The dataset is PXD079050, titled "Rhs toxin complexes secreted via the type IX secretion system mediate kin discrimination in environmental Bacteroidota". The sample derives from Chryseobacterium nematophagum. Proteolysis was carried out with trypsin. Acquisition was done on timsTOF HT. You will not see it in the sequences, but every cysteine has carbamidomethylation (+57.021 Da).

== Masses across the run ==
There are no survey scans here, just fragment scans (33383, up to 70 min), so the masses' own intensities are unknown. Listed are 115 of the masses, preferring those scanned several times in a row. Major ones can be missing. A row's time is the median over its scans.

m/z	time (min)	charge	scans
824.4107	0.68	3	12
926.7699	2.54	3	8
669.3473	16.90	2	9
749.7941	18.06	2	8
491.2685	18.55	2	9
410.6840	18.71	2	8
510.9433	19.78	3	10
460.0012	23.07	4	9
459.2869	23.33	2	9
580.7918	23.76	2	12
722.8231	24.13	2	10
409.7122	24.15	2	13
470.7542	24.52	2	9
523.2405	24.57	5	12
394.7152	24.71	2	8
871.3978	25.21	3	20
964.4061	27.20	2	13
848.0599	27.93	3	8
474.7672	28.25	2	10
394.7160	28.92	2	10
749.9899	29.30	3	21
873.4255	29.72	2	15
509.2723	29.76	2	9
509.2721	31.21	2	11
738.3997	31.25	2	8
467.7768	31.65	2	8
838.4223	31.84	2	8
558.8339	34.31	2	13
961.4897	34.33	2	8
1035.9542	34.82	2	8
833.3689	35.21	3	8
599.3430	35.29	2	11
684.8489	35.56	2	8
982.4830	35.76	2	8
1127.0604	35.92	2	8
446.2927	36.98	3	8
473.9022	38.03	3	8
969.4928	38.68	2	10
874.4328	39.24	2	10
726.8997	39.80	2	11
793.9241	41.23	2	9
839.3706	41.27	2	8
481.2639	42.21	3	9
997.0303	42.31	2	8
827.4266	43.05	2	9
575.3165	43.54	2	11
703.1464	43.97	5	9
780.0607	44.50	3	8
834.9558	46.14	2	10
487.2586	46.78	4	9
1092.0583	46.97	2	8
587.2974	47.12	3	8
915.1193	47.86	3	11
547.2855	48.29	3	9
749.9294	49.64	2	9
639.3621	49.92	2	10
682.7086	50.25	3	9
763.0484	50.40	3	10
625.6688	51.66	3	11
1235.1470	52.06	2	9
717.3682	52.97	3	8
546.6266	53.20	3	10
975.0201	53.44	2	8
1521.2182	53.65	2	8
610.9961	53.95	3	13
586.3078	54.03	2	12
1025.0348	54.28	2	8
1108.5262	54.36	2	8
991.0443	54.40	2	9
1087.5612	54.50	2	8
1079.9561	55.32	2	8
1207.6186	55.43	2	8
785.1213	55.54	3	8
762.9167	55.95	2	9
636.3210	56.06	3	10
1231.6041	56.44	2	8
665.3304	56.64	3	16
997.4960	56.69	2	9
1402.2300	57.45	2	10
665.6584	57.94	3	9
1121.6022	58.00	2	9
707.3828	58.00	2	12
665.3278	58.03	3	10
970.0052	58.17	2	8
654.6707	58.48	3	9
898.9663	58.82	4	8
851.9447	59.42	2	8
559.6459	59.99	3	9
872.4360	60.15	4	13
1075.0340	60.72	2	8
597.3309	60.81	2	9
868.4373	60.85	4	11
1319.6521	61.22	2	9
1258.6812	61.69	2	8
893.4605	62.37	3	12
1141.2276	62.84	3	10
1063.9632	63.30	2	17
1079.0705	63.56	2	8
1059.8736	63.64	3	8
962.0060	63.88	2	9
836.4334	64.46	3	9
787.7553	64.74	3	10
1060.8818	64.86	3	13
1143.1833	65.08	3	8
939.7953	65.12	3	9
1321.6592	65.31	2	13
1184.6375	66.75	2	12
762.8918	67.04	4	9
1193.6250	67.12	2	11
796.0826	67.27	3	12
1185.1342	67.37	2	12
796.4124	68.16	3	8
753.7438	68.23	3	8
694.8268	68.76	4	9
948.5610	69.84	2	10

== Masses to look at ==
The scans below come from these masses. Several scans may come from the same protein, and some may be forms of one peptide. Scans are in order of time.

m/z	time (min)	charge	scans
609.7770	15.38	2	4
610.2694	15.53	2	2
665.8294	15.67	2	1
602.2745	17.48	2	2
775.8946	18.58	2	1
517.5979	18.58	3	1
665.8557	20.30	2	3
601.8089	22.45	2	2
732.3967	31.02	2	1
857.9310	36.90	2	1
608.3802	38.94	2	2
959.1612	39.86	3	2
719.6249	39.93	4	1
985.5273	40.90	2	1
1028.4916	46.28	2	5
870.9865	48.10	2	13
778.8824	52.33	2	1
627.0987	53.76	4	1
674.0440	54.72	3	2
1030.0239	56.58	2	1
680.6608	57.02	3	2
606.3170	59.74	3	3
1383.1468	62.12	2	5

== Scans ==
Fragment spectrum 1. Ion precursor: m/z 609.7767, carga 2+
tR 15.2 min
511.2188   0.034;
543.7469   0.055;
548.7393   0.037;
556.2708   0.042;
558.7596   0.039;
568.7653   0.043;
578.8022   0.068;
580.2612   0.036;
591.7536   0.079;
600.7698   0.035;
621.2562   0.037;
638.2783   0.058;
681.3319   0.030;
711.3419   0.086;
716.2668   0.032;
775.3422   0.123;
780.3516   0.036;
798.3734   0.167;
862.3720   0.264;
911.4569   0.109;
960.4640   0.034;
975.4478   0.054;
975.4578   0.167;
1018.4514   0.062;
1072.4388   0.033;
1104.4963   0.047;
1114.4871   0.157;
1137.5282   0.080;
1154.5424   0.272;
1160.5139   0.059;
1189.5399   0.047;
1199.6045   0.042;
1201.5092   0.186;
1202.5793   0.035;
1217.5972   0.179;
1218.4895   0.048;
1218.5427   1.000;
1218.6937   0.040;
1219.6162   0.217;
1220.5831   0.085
Sequence: NELSHQSM(ox)EK
How sure: very strong, 99%
Lower-ranked matches: none
Protein: 1-phosphatidylinositol phosphodiesterase (D1632_04085, A0A3M7LGE2)
Peaks accounted for: precursor = 1218.5427, y7 = 862.3720, y7-CH4SO = 798.3734, y8 = 975.4578, y6 = 775.3422, y8-CH4SO = 911.4569, y6-CH4SO = 711.3419, y5 = 638.2783, y9-H2O 2+ = 543.7469, y9 = 1104.4963, y5-NH3 = 621.2562, precursor-H2O 2+ = 600.7698, b9 = 1072.4388

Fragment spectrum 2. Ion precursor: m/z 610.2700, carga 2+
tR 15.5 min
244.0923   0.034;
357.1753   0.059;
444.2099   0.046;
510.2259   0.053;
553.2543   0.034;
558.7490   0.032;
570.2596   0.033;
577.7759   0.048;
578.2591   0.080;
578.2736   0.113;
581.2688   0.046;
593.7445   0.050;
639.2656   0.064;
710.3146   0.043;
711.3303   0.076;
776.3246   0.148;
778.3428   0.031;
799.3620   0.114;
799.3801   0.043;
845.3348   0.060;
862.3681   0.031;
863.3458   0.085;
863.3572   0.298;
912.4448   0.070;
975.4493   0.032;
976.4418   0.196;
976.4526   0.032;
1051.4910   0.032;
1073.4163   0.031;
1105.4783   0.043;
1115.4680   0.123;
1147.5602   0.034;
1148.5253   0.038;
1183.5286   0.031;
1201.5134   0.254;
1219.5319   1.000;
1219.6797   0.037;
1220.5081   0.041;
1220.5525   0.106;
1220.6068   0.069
Relative to scan 1, the neutral mass is about 0.99 Da heavier. Shifted by that mass: that scan's b9 to 1073.4163, y5 to 639.2656, y6 to 776.3246, y7 to 863.3572, y8 to 976.4418.
Sequence: NELSHQ(deam)SM(ox)EK
How sure: very strong, 99%
Lower-ranked matches: none
Protein: 1-phosphatidylinositol phosphodiesterase (D1632_04085, A0A3M7LGE2)
Peaks accounted for: precursor = 1219.5319, y7 = 863.3572, y8 = 976.4418, y6 = 776.3246, y7-CH4SO = 799.3620, y8-CH4SO = 912.4448, y5 = 639.2656, y7-H2O = 845.3348, b3 = 357.1753, y4 = 510.2259, b4 = 444.2099, b5 = 581.2688, b6 = 710.3146, y9 = 1105.4783, y9 2+ = 553.2543, b2 = 244.0923, b9 = 1073.4163

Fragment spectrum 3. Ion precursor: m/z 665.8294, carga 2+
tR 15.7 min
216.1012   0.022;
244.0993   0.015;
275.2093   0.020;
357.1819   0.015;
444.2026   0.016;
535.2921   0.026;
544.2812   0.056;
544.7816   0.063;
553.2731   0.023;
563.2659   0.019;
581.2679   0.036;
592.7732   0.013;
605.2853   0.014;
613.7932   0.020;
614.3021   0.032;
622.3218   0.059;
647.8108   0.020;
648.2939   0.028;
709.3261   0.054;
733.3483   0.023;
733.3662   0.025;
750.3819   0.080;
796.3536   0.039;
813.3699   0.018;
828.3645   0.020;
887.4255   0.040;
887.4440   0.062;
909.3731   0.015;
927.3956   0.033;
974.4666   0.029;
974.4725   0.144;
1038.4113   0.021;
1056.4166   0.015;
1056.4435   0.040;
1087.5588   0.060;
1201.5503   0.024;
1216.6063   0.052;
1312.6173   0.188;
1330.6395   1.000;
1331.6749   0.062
Against scan 1, the neutral mass is about 112.11 Da heavier. Shifted by that mass: scan 1's y5 to 750.3819 (y6 here), y6 to 887.4440 (y7 here), y7 to 974.4725 (y8 here), y8 to 1087.5588 (y9 here), y9 to 1216.6063 (y10 here).
Sequence: NELSHQSMEKK
How sure: very strong, 99%
Lower-ranked matches: none
Protein: 1-phosphatidylinositol phosphodiesterase (D1632_04085, A0A3M7LGE2)
Peaks accounted for: precursor = 1330.6395, y8 = 974.4725, y6 = 750.3819, y9 2+ iso1 = 544.7816, y7 = 887.4440, y9 = 1087.5588, y5 = 622.3218, y9 2+ = 544.2812, b6 = 709.3261, y10 = 1216.6063, b9 = 1056.4435, b7 = 796.3536, b5 = 581.2679, b8 = 927.3956, y4 = 535.2921, y6-NH3 = 733.3483, a5 = 553.2731, a2 = 216.1012, y2 = 275.2093, b3 = 357.1819, b10 2+ = 592.7732

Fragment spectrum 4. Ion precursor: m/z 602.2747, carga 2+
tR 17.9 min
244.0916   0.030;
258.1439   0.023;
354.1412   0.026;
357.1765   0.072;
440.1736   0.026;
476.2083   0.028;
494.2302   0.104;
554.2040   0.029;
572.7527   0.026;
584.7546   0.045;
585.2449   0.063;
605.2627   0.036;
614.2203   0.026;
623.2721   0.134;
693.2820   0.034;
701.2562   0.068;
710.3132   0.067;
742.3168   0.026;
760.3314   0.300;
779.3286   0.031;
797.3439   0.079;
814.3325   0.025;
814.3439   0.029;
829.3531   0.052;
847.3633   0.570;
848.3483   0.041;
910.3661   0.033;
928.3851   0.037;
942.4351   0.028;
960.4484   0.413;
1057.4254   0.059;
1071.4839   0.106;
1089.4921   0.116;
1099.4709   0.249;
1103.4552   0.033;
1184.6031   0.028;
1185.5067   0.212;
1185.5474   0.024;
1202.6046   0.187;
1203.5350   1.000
Relative to scan 2, this peptide measures about 15.99 Da lighter. Shared peaks include scan 2's b2, b3 and b6. Moved by the same mass: that scan's b9 to 1057.4254, y4 to 494.2302, y5 to 623.2721, y6 to 760.3314, y7 to 847.3633.
Sequence: NELSHQ(deam)SMEK
How sure: very strong, 99%
Lower-ranked matches: none
Protein: 1-phosphatidylinositol phosphodiesterase (D1632_04085, A0A3M7LGE2)
Peaks accounted for: precursor = 1203.5350, y7 = 847.3633, y8 = 960.4484, y6 = 760.3314, y5 = 623.2721, y9 = 1089.4921, y9-H2O = 1071.4839, y4 = 494.2302, b7 = 797.3439, b3 = 357.1765, b6 = 710.3132, b9 = 1057.4254, y7-H2O = 829.3531, b8 = 928.3851, y5-H2O = 605.2627, b6-NH3 = 693.2820, b8-H2O = 910.3661, b7-H2O = 779.3286, b2 = 244.0916, y8-H2O = 942.4351, y6-H2O = 742.3168, SHQ(deam) internal = 354.1412, y2-H2O = 258.1439

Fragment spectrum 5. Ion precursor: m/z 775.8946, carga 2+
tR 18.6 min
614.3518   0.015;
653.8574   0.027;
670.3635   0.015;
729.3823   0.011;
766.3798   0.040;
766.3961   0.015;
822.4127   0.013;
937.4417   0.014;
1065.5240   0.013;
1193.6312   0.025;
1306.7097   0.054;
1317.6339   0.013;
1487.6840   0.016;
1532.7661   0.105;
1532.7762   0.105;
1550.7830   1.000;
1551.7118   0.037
Sequence: EDLKKDNTNQFAK
How sure: strong, 90%
Lower-ranked matches: none
Protein: 1-phosphatidylinositol phosphodiesterase (D1632_04085, A0A3M7LGE2)
Peaks accounted for: precursor = 1550.7830, y11 = 1306.7097, y11 2+ = 653.8574, y10 = 1193.6312, b5 = 614.3518, y8 = 937.4417, y9 = 1065.5240, y7 = 822.4127, b6 = 729.3823

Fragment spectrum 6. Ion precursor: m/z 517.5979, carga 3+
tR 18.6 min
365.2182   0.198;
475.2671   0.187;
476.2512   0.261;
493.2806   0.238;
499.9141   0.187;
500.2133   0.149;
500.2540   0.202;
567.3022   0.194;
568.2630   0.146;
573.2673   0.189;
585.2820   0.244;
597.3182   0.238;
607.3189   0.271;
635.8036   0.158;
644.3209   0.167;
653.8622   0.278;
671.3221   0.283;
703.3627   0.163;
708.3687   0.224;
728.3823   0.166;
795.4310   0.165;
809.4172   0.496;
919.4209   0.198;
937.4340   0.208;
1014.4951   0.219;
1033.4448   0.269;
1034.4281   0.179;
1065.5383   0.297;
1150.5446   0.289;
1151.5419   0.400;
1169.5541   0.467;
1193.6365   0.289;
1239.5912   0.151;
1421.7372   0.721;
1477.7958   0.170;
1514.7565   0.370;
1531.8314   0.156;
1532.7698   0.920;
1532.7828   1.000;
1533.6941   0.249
The same neutral mass as scan 5, in a different charge state and at about the same time. Recurring here: scan 5's y8, y9, y10 and y11 2+.
Sequence: EDLKKDNTNQFAK
How sure: very strong, 99%
Lower-ranked matches: none
Protein: 1-phosphatidylinositol phosphodiesterase (D1632_04085, A0A3M7LGE2)
Peaks accounted for: y12 = 1421.7372, b10-NH3 = 1169.5541, y9 = 1065.5383, y10 = 1193.6365, y11 2+ = 653.8622, y5 = 607.3189, y4-NH3 = 476.2512, b10-NH3 2+ = 585.2820, y4 = 493.2806, y10 2+ = 597.3182, y6 = 708.3687, y8 = 937.4340, y3 = 365.2182, y8-H2O = 919.4209, y4-H2O = 475.2671

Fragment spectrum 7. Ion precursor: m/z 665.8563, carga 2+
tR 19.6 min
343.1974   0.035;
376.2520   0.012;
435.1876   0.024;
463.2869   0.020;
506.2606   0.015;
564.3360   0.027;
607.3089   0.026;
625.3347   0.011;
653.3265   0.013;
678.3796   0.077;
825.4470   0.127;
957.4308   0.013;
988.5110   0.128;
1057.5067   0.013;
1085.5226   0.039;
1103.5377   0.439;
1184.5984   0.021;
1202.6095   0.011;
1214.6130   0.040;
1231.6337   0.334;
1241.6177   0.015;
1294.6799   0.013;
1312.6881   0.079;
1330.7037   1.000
Sequence: VKDYFNTSTKK
How sure: very strong, 99%
Lower-ranked matches: none
Protein: 1-phosphatidylinositol phosphodiesterase (D1632_04085, A0A3M7LGE2)
Peaks accounted for: precursor = 1330.7037, y9 = 1103.5377, y10 = 1231.6337, y8 = 988.5110, y7 = 825.4470, y6 = 678.3796, y10-NH3 = 1214.6130, y9-H2O = 1085.5226, b3 = 343.1974, y5 = 564.3360, y10-H2O 2+ = 607.3089, b10 = 1184.5984, y4 = 463.2869, b4 = 506.2606, b5 = 653.3265, y3 = 376.2520, a5 = 625.3347

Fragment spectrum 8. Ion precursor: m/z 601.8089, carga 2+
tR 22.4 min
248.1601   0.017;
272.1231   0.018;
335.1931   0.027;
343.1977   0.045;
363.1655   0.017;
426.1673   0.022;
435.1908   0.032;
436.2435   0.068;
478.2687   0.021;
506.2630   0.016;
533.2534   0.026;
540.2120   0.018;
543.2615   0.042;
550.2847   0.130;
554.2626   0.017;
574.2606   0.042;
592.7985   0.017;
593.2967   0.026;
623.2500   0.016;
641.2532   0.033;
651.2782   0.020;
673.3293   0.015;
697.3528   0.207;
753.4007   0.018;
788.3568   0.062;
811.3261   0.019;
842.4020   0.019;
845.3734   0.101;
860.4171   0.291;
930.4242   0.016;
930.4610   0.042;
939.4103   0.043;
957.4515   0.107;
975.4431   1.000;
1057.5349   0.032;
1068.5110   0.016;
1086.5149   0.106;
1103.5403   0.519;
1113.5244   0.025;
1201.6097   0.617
Against scan 7, this peptide measures about 128.09 Da lighter. Shared peaks include scan 7's b3 and b4. Shifted by that mass: scan 7's y3 to 248.1601 (y2 here), y4 to 335.1931 (y3 here), y5 to 436.2435 (y4 here), y6 to 550.2847 (y5 here), y7 to 697.3528 (y6 here).
Sequence: VKDYFNTSTK
How sure: very strong, 99%
Lower-ranked matches: none
Protein: 1-phosphatidylinositol phosphodiesterase (D1632_04085, A0A3M7LGE2)
Peaks accounted for: y8 = 975.4431, y9 = 1103.5403, y7 = 860.4171, y6 = 697.3528, y5 = 550.2847, y9-NH3 = 1086.5149, y4 = 436.2435, b3 = 343.1977, y3 = 335.1931, precursor-NH3 2+ = 593.2967, y5-NH3 = 533.2534, DYF internal = 426.1673, a4 = 478.2687, y7-H2O = 842.4020, DYFN internal = 540.2120, precursor-H2O 2+ = 592.7985, y2 = 248.1601, FNT internal = 363.1655, KDYF internal = 554.2626, b4 = 506.2630
Apparently also in the isolation window: SRASGDVDGLVK, charge 2, m/z 602.32; its peaks: b6 = 574.2606, b7 = 673.3293, b8 = 788.3568, b9 = 845.3734, b11 = 1057.5349

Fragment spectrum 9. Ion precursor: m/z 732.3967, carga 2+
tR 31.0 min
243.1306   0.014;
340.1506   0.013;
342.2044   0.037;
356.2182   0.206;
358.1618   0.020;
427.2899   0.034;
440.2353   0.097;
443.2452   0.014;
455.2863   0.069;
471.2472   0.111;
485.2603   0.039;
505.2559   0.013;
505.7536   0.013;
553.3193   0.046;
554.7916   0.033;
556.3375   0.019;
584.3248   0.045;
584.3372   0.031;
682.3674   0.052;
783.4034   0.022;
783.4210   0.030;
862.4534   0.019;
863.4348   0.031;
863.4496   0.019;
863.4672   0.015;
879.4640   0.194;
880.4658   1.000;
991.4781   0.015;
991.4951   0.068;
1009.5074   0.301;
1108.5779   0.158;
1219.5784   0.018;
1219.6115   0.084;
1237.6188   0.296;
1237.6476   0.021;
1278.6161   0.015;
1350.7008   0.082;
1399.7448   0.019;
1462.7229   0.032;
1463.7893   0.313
Sequence: ILEVEPTELHQR
How sure: very strong, 99%
Lower-ranked matches: none
Protein: Fructose-1,6-bisphosphatase class 1 (fbp, A0A3M7TEX9)
Peaks accounted for: y7 = 880.4658, precursor = 1463.7893, y8 = 1009.5074, y10 = 1237.6188, b3 = 356.2182, y9 = 1108.5779, LEVE internal = 471.2472, y3 = 440.2353, y10-H2O = 1219.6115, y11 = 1350.7008, b4 = 455.2863, y8-H2O = 991.4951, y5 = 682.3674, y4 = 553.3193, b5 = 584.3248, LEV internal = 342.2044, a4 = 427.2899, y9 2+ = 554.7916, y7-NH3 = 863.4348, y6 = 783.4034, EVE internal = 358.1618, a5 = 556.3375, y7-H2O iso1 = 863.4496, y7-H2O = 862.4534, y8 2+ iso1 = 505.7536, y8 2+ = 505.2559, EVE-H2O internal = 340.1506

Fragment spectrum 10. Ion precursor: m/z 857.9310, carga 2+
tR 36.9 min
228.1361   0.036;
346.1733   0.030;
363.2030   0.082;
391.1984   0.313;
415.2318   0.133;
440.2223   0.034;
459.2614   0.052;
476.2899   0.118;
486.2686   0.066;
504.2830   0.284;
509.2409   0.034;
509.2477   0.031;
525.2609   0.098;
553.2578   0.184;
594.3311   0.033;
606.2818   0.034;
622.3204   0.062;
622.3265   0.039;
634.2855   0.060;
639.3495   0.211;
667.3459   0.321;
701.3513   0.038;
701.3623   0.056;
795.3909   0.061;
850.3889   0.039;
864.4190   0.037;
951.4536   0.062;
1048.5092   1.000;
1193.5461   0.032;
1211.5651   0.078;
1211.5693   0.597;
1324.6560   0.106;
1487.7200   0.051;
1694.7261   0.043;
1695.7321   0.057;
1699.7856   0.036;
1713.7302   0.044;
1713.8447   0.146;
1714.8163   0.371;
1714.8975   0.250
Sequence: GGIYIYPSYSQAPNGK
How sure: very strong, 99%
Lower-ranked matches: none
Protein: Fructose-1,6-bisphosphatase class 1 (fbp, A0A3M7TEX9)
Peaks accounted for: y10 = 1048.5092, y11 = 1211.5693, b6 = 667.3459, b4 = 391.1984, b5 = 504.2830, a6 = 639.3495, y4 = 415.2318, a5 = 476.2899, y12 = 1324.6560, a4 = 363.2030, y5 = 486.2686, y9 = 951.4536, PSYSQA internal = 634.2855, y7 = 701.3623, y13 = 1487.7200, y8 = 864.4190, b3 = 228.1361, YIY internal = 440.2223

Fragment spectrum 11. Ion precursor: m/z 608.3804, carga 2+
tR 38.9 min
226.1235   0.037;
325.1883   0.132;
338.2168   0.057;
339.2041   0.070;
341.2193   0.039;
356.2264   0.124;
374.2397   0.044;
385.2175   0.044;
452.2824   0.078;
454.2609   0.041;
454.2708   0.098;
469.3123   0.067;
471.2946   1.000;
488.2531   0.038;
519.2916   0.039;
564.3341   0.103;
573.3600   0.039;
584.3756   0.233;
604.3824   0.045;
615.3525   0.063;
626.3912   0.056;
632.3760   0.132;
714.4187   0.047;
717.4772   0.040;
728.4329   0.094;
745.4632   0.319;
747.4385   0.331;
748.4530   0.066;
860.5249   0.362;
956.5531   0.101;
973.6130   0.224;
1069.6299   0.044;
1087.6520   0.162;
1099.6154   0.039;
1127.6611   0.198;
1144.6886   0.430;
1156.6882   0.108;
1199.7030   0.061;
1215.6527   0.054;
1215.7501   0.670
Sequence: KNILYIPNIK
How sure: very strong, 99%
Lower-ranked matches: none
Protein: 1-phosphatidylinositol phosphodiesterase (D1632_04085, A0A3M7LGE2)
Peaks accounted for: y4 = 471.2946, precursor = 1215.7501, y7 = 860.5249, y6 = 747.4385, b6 = 745.4632, y5 = 584.3756, y8 = 973.6130, y9 = 1087.6520, IPN internal = 325.1883, b5 = 632.3760, b3 = 356.2264, b8 = 956.5531, y4-NH3 = 454.2708, b6-NH3 = 728.4329, b4-NH3 = 452.2824, b3-NH3 = 339.2041, b4 = 469.3123, b5-NH3 = 615.3525, b3-H2O = 338.2168, a5 = 604.3824, y3 = 374.2397, b9 = 1069.6299, NIL internal = 341.2193, YIPN internal = 488.2531

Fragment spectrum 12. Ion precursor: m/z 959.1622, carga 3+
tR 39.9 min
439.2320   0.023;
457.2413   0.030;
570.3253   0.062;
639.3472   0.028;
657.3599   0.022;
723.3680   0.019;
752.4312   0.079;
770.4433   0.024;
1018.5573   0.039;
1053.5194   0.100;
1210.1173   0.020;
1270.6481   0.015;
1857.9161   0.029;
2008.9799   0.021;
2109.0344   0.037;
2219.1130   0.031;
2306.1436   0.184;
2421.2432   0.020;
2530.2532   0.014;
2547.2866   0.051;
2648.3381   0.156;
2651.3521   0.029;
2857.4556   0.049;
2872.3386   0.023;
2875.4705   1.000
Sequence: NITQISIPGTHDSGALHDPVVGPSYTAK
How sure: strong, 90%
Lower-ranked matches: none
Protein: 1-phosphatidylinositol phosphodiesterase (D1632_04085, A0A3M7LGE2)
Peaks accounted for: precursor = 2875.4705, y23 = 2306.1436, y26 = 2648.3381, y21 2+ = 1053.5194, b7-H2O = 752.4312, b5 = 570.3253, y25 = 2547.2866, y10 = 1018.5573, y22 = 2219.1130, b4 = 457.2413, b18 = 1857.9161, b6-H2O = 639.3472, b7 = 770.4433, b4-H2O = 439.2320, b6 = 657.3599, y20 = 2008.9799, y24 2+ = 1210.1173, y7 = 723.3680, y12 = 1270.6481, y25-NH3 = 2530.2532

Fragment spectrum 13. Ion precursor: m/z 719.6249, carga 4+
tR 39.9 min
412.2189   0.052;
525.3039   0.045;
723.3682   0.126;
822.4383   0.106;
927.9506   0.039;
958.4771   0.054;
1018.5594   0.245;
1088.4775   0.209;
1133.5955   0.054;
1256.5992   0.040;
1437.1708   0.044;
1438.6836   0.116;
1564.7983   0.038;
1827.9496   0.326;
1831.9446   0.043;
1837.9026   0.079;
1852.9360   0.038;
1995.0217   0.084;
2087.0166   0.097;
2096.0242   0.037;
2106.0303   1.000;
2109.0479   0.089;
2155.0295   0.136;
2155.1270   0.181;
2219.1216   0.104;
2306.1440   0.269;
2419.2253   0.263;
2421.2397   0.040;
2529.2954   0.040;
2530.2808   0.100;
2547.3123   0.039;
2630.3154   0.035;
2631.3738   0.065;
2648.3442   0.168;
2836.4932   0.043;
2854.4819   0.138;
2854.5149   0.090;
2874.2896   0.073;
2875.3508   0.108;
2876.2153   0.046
Same neutral mass as scan 12, at another charge and at about the same time. Recurring here: that scan's y7, y10, y22, y23, y25 and y26.
Sequence: NITQISIPGTHDSGALHDPVVGPSYTAK
How sure: strong, 90%
Lower-ranked matches: none
Protein: 1-phosphatidylinositol phosphodiesterase (D1632_04085, A0A3M7LGE2)
Peaks accounted for: y21 = 2106.0303, y23 = 2306.1440, y24 = 2419.2253, y10 = 1018.5594, y26 = 2648.3442, y7 = 723.3682, y8 = 822.4383, y22 = 2219.1216, y25-NH3 = 2530.2808, y11 = 1133.5955, y25-H2O = 2529.2954, y25 = 2547.3123, y26-H2O = 2630.3154

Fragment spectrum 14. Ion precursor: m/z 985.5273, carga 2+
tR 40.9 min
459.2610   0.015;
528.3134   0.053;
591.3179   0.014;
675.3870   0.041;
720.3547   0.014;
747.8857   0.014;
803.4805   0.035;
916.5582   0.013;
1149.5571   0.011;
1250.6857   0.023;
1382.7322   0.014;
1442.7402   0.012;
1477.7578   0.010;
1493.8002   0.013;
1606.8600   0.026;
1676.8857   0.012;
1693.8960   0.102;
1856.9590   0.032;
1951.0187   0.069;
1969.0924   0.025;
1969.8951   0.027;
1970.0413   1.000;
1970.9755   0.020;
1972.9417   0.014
Sequence: IYSINEGNYIKFPQGVK
How sure: very strong, 99%
Lower-ranked matches: none
Protein: Fructose-1,6-bisphosphatase class 1 (fbp, A0A3M7TEX9)
Peaks accounted for: precursor = 1970.0413, y15 = 1693.8960, y5 = 528.3134, y6 = 675.3870, y7 = 803.4805, y16 = 1856.9590, y14 = 1606.8600, y11 = 1250.6857, b4-H2O = 459.2610, b6 = 720.3547, b5 = 591.3179, y13 = 1493.8002, y8 = 916.5582, y15-NH3 = 1676.8857, b12 = 1442.7402, b10-H2O = 1149.5571

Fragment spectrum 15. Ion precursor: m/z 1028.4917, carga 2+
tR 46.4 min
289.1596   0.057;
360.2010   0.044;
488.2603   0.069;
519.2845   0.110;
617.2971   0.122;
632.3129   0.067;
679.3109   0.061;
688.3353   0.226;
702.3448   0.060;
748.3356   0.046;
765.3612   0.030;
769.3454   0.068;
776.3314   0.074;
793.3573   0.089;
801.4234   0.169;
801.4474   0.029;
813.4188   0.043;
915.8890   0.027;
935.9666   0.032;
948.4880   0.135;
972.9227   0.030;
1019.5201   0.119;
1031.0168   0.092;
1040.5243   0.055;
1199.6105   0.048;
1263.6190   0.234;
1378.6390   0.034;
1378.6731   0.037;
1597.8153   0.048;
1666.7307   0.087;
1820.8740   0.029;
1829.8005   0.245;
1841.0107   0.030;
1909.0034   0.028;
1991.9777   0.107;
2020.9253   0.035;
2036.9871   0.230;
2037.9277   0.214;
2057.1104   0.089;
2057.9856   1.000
Sequence: LLYECNPM(ox)AFLAEQAGGR
How sure: very strong, 99%
Lower-ranked matches: none
Protein: Fructose-1,6-bisphosphatase class 1 (fbp, A0A3M7TEX9)
Peaks accounted for: y16 = 1829.8005, y12 = 1263.6190, y7 = 688.3353, y8 = 801.4234, y9 = 948.4880, y6 = 617.2971, y10 = 1019.5201, b4 = 519.2845, b6 = 793.3573, y15 = 1666.7307, b6-NH3 = 776.3314, y5 = 488.2603, y14 2+ = 769.3454, y12 2+ = 632.3129, b5 = 679.3109, y3 = 289.1596, y12-CH4SO = 1199.6105, y4 = 360.2010, a6 = 765.3612

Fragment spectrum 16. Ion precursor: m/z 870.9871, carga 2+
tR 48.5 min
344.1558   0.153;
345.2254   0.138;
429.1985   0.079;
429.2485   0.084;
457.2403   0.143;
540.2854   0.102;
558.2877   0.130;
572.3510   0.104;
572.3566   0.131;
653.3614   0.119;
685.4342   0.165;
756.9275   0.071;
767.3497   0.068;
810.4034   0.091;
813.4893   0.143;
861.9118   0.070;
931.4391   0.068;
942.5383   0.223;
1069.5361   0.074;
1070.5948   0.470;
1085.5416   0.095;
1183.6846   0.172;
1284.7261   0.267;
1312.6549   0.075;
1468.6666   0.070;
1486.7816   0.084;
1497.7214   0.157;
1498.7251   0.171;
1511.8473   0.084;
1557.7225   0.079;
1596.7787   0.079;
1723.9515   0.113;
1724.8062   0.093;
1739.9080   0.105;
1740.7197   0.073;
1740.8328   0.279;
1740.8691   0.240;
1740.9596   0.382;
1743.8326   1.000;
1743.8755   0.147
Sequence: TQNLTIQEQLNIGIR
How sure: very strong, 99%
Lower-ranked matches: none
Protein: 1-phosphatidylinositol phosphodiesterase (D1632_04085, A0A3M7LGE2)
Peaks accounted for: y9 = 1070.5948, precursor = 1740.9596, y11 = 1284.7261, y8 = 942.5383, y10 = 1183.6846, y6 = 685.4342, b3 = 344.1558, y7 = 813.4893, b4 = 457.2403, y3 = 345.2254, b5 = 558.2877, b6-H2O = 653.3614, y5 = 572.3510, y13 = 1511.8473, a4 = 429.2485

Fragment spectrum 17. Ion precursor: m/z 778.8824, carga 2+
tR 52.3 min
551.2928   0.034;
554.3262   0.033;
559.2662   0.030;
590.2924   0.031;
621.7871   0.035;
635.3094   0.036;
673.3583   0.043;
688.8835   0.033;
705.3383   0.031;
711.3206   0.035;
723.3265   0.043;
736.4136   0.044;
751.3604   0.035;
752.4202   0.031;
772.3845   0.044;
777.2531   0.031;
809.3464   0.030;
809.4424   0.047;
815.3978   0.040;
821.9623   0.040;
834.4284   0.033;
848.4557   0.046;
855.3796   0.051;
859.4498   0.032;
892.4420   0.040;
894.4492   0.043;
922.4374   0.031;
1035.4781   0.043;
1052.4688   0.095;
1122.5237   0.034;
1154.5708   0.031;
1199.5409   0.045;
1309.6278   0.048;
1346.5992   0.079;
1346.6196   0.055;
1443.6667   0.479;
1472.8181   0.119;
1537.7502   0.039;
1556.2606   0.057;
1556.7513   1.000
Sequence: IPFFCGSIEMVEK
How sure: very strong, 99%
Lower-ranked matches: none
Protein: Fructose-1,6-bisphosphatase class 1 (fbp, A0A3M7TEX9)
Peaks accounted for: precursor = 1556.7513, y12 = 1443.6667, y9 = 1052.4688, y11 = 1346.6196, y10 = 1199.5409, a8 = 894.4492, y8 = 892.4420, y5 = 635.3094, b8 = 922.4374

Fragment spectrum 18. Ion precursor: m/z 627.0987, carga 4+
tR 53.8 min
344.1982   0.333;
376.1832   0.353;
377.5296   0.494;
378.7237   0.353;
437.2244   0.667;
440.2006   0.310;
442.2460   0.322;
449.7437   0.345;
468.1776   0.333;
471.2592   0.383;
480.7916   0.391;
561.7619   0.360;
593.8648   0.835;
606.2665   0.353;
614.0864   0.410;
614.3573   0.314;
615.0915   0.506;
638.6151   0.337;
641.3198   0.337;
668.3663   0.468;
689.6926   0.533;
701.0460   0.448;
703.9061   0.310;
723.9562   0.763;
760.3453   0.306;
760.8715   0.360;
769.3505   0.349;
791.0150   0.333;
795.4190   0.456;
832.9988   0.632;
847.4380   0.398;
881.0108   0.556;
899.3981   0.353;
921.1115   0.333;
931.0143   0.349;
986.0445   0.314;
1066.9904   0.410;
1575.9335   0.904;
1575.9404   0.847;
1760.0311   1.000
Sequence: EFLQNNPSEFILLSIKKEDLK
How sure: strong, 90%
Lower-ranked matches: none
Protein: 1-phosphatidylinositol phosphodiesterase (D1632_04085, A0A3M7LGE2)
Peaks accounted for: y15 = 1760.0311, y13 = 1575.9335, y10 2+ = 593.8648, y12 2+ = 723.9562, y8 2+ = 480.7916, y5-H2O = 614.3573, y17-NH3 2+ = 986.0445

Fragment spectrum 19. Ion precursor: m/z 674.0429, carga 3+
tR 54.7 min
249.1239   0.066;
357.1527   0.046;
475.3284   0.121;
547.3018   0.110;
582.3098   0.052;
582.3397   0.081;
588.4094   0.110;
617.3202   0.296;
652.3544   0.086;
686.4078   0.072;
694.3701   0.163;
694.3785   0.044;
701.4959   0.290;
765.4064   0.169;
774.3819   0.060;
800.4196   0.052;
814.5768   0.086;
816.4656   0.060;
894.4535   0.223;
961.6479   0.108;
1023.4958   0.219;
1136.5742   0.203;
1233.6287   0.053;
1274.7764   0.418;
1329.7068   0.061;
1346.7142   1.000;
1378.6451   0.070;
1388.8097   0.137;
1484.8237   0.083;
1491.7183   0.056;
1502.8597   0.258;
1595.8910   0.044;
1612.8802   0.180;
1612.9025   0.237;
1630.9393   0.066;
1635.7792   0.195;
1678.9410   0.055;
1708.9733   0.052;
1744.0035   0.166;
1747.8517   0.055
Sequence: EFLQNNPSEFILLSIKK
How sure: very strong, 99%
Lower-ranked matches: none
Protein: 1-phosphatidylinositol phosphodiesterase (D1632_04085, A0A3M7LGE2)
Peaks accounted for: y11 = 1274.7764, y6 = 701.4959, y13 = 1502.8597, y14-H2O = 1612.9025, y15 = 1744.0035, y12 = 1388.8097, y4 = 475.3284, y5 = 588.4094, y8 = 961.6479, y7 = 814.5768, y12-NH3 2+ = 686.4078, a2 = 249.1239, y14 = 1630.9393, QNN internal = 357.1527

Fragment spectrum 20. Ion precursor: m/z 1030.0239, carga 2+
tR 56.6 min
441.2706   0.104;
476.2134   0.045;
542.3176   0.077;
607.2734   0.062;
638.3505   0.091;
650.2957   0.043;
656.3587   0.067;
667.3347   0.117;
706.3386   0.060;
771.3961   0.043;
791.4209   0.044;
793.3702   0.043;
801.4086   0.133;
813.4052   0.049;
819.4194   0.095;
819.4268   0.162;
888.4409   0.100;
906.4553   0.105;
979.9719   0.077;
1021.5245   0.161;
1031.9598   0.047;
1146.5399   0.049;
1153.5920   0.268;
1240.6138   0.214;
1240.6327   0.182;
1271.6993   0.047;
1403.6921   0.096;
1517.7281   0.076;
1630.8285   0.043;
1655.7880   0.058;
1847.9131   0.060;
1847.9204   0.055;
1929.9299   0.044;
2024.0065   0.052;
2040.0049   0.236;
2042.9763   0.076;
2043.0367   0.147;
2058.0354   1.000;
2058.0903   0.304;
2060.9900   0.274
Sequence: IVDITNYSPEFLEIYSR
How sure: strong, 90%
Lower-ranked matches: none
Protein: TonB-dependent receptor (D1631_13765, A0A3M7TIJ3)
Peaks accounted for: y9 = 1153.5920, y10 = 1240.6138, b7 = 819.4268, precursor-NH3 2+ = 1021.5245, b7-H2O = 801.4086, y5 = 667.3347, b8 = 906.4553, b4 = 441.2706, b8-H2O = 888.4409, y11 = 1403.6921, b6-H2O = 638.3505, b5 = 542.3176, y12 = 1517.7281, b6 = 656.3587

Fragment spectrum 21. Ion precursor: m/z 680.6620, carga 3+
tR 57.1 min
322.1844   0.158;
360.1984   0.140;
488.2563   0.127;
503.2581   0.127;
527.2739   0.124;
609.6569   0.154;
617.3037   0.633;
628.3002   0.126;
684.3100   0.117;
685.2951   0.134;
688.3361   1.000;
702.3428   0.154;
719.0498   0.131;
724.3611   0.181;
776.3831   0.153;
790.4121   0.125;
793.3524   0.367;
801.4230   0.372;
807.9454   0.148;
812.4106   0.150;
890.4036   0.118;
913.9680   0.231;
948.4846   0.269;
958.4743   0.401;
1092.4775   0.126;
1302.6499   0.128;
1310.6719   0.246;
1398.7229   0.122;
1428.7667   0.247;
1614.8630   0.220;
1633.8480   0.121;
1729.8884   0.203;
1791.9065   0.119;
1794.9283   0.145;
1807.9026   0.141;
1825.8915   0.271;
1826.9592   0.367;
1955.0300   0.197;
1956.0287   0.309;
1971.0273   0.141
Compared with scan 15, this peptide measures about 16.00 Da lighter. Shared peaks include that scan's b6, y4, y5, y6, y7, y8 and y9.
Sequence: LLYECNPMAFLAEQAGGR
How sure: strong, 90%
Lower-ranked matches: none
Protein: Fructose-1,6-bisphosphatase class 1 (fbp, A0A3M7TEX9)
Peaks accounted for: y7 = 688.3361, y6 = 617.3037, y8 = 801.4230, b6 = 793.3524, y9 = 948.4846, y4 = 360.1984, y5 = 488.2563, b9 = 1092.4775, b7 = 890.4036

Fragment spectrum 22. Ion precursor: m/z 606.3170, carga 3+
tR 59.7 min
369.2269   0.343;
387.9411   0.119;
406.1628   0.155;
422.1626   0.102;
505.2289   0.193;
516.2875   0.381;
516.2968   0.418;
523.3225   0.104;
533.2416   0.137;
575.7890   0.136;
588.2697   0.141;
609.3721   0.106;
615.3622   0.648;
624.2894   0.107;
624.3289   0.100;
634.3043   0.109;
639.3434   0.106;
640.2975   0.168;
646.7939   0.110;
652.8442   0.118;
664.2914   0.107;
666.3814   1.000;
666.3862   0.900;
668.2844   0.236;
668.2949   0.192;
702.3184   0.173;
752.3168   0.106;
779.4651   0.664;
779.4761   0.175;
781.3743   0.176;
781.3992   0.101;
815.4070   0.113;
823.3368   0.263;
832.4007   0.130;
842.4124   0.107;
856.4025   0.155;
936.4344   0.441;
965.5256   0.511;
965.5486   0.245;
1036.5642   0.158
Sequence: VFEEYLAGELGSLVYK
How sure: strong, 90%
Lower-ranked matches: none
Protein: 1-phosphatidylinositol phosphodiesterase (D1632_04085, A0A3M7LGE2)
Peaks accounted for: y6 = 666.3814, y7 = 779.4651, y9 = 965.5256, b4 = 505.2289, b5 = 668.2949, b6 = 781.3743, a5 = 640.2975, y10 = 1036.5642, FEE internal = 406.1628

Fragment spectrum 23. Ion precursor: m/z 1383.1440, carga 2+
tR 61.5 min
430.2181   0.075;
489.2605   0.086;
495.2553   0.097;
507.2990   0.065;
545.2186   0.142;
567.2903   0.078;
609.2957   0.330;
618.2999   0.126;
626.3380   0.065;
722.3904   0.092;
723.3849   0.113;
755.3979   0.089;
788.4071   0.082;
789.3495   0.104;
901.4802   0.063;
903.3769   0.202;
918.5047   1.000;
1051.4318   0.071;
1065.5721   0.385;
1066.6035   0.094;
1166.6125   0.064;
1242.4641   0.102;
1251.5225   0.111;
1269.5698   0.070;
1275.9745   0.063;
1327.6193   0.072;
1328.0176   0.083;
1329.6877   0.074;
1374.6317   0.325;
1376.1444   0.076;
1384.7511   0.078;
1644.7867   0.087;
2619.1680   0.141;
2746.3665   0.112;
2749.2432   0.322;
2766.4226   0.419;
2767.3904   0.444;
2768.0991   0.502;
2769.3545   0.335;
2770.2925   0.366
Sequence: NNGVCIMDFAEANYTFPVINSNFK
How sure: very strong, 99%
Lower-ranked matches: none
Protein: 1-phosphatidylinositol phosphodiesterase (D1632_04085, A0A3M7LGE2)
Peaks accounted for: y8 = 918.5047, y9 = 1065.5721, y5 = 609.2957, precursor-NH3 2+ = 1374.6317, b5 = 545.2186, b23 = 2619.1680, b11 = 1251.5225, b7 = 789.3495, y4 = 495.2553, y6 = 722.3904, y11 = 1329.6877, b9 = 1051.4318, y10 = 1166.6125, y8-NH3 = 901.4802

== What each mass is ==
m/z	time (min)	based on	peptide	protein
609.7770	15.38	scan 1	NELSHQSM(ox)EK	1-phosphatidylinositol phosphodiesterase (A0A3M7LGE2)
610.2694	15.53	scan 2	NELSHQ(deam)SM(ox)EK	1-phosphatidylinositol phosphodiesterase (A0A3M7LGE2)
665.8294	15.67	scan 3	NELSHQSMEKK	1-phosphatidylinositol phosphodiesterase (A0A3M7LGE2)
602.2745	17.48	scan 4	NELSHQ(deam)SMEK	1-phosphatidylinositol phosphodiesterase (A0A3M7LGE2)
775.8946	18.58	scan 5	EDLKKDNTNQFAK	1-phosphatidylinositol phosphodiesterase (A0A3M7LGE2)
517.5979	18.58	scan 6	EDLKKDNTNQFAK	1-phosphatidylinositol phosphodiesterase (A0A3M7LGE2)
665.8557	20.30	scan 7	VKDYFNTSTKK	1-phosphatidylinositol phosphodiesterase (A0A3M7LGE2)
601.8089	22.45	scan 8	VKDYFNTSTK	1-phosphatidylinositol phosphodiesterase (A0A3M7LGE2)
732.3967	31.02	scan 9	ILEVEPTELHQR	fbp
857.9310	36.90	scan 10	GGIYIYPSYSQAPNGK	fbp
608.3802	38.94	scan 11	KNILYIPNIK	1-phosphatidylinositol phosphodiesterase (A0A3M7LGE2)
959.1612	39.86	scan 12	NITQISIPGTHDSGALHDPVVGPSYTAK	1-phosphatidylinositol phosphodiesterase (A0A3M7LGE2)
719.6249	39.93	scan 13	NITQISIPGTHDSGALHDPVVGPSYTAK	1-phosphatidylinositol phosphodiesterase (A0A3M7LGE2)
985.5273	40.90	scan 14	IYSINEGNYIKFPQGVK	fbp
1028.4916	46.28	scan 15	LLYECNPM(ox)AFLAEQAGGR	fbp
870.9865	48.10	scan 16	TQNLTIQEQLNIGIR	1-phosphatidylinositol phosphodiesterase (A0A3M7LGE2)
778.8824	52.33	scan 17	IPFFCGSIEMVEK	fbp
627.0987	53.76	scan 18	EFLQNNPSEFILLSIKKEDLK	1-phosphatidylinositol phosphodiesterase (A0A3M7LGE2)
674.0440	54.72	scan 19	EFLQNNPSEFILLSIKK	1-phosphatidylinositol phosphodiesterase (A0A3M7LGE2)
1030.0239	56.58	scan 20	IVDITNYSPEFLEIYSR	TonB-dependent receptor (A0A3M7TIJ3)
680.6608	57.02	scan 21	LLYECNPMAFLAEQAGGR	fbp
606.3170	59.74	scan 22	VFEEYLAGELGSLVYK	1-phosphatidylinositol phosphodiesterase (A0A3M7LGE2)
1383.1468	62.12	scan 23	NNGVCIMDFAEANYTFPVINSNFK	1-phosphatidylinositol phosphodiesterase (A0A3M7LGE2)

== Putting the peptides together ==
- Scans 1, 2, 3, 4, 5, 6, 7, 8, 11, 12, 13, 16, 18, 19, 22 and 23: 12 peptides of 1-phosphatidylinositol phosphodiesterase (D1632_04085, A0A3M7LGE2). These scans cover residues 32-42, 60-102, 137-182, 278-287 and 297-331 of its 331 residues.
- Scans 9, 10, 14, 15, 17 and 21: 5 peptides of Fructose-1,6-bisphosphatase class 1 (fbp, A0A3M7TEX9). These scans cover residues 210-226, 260-275, 278-295 and 303-327 of its 338 residues.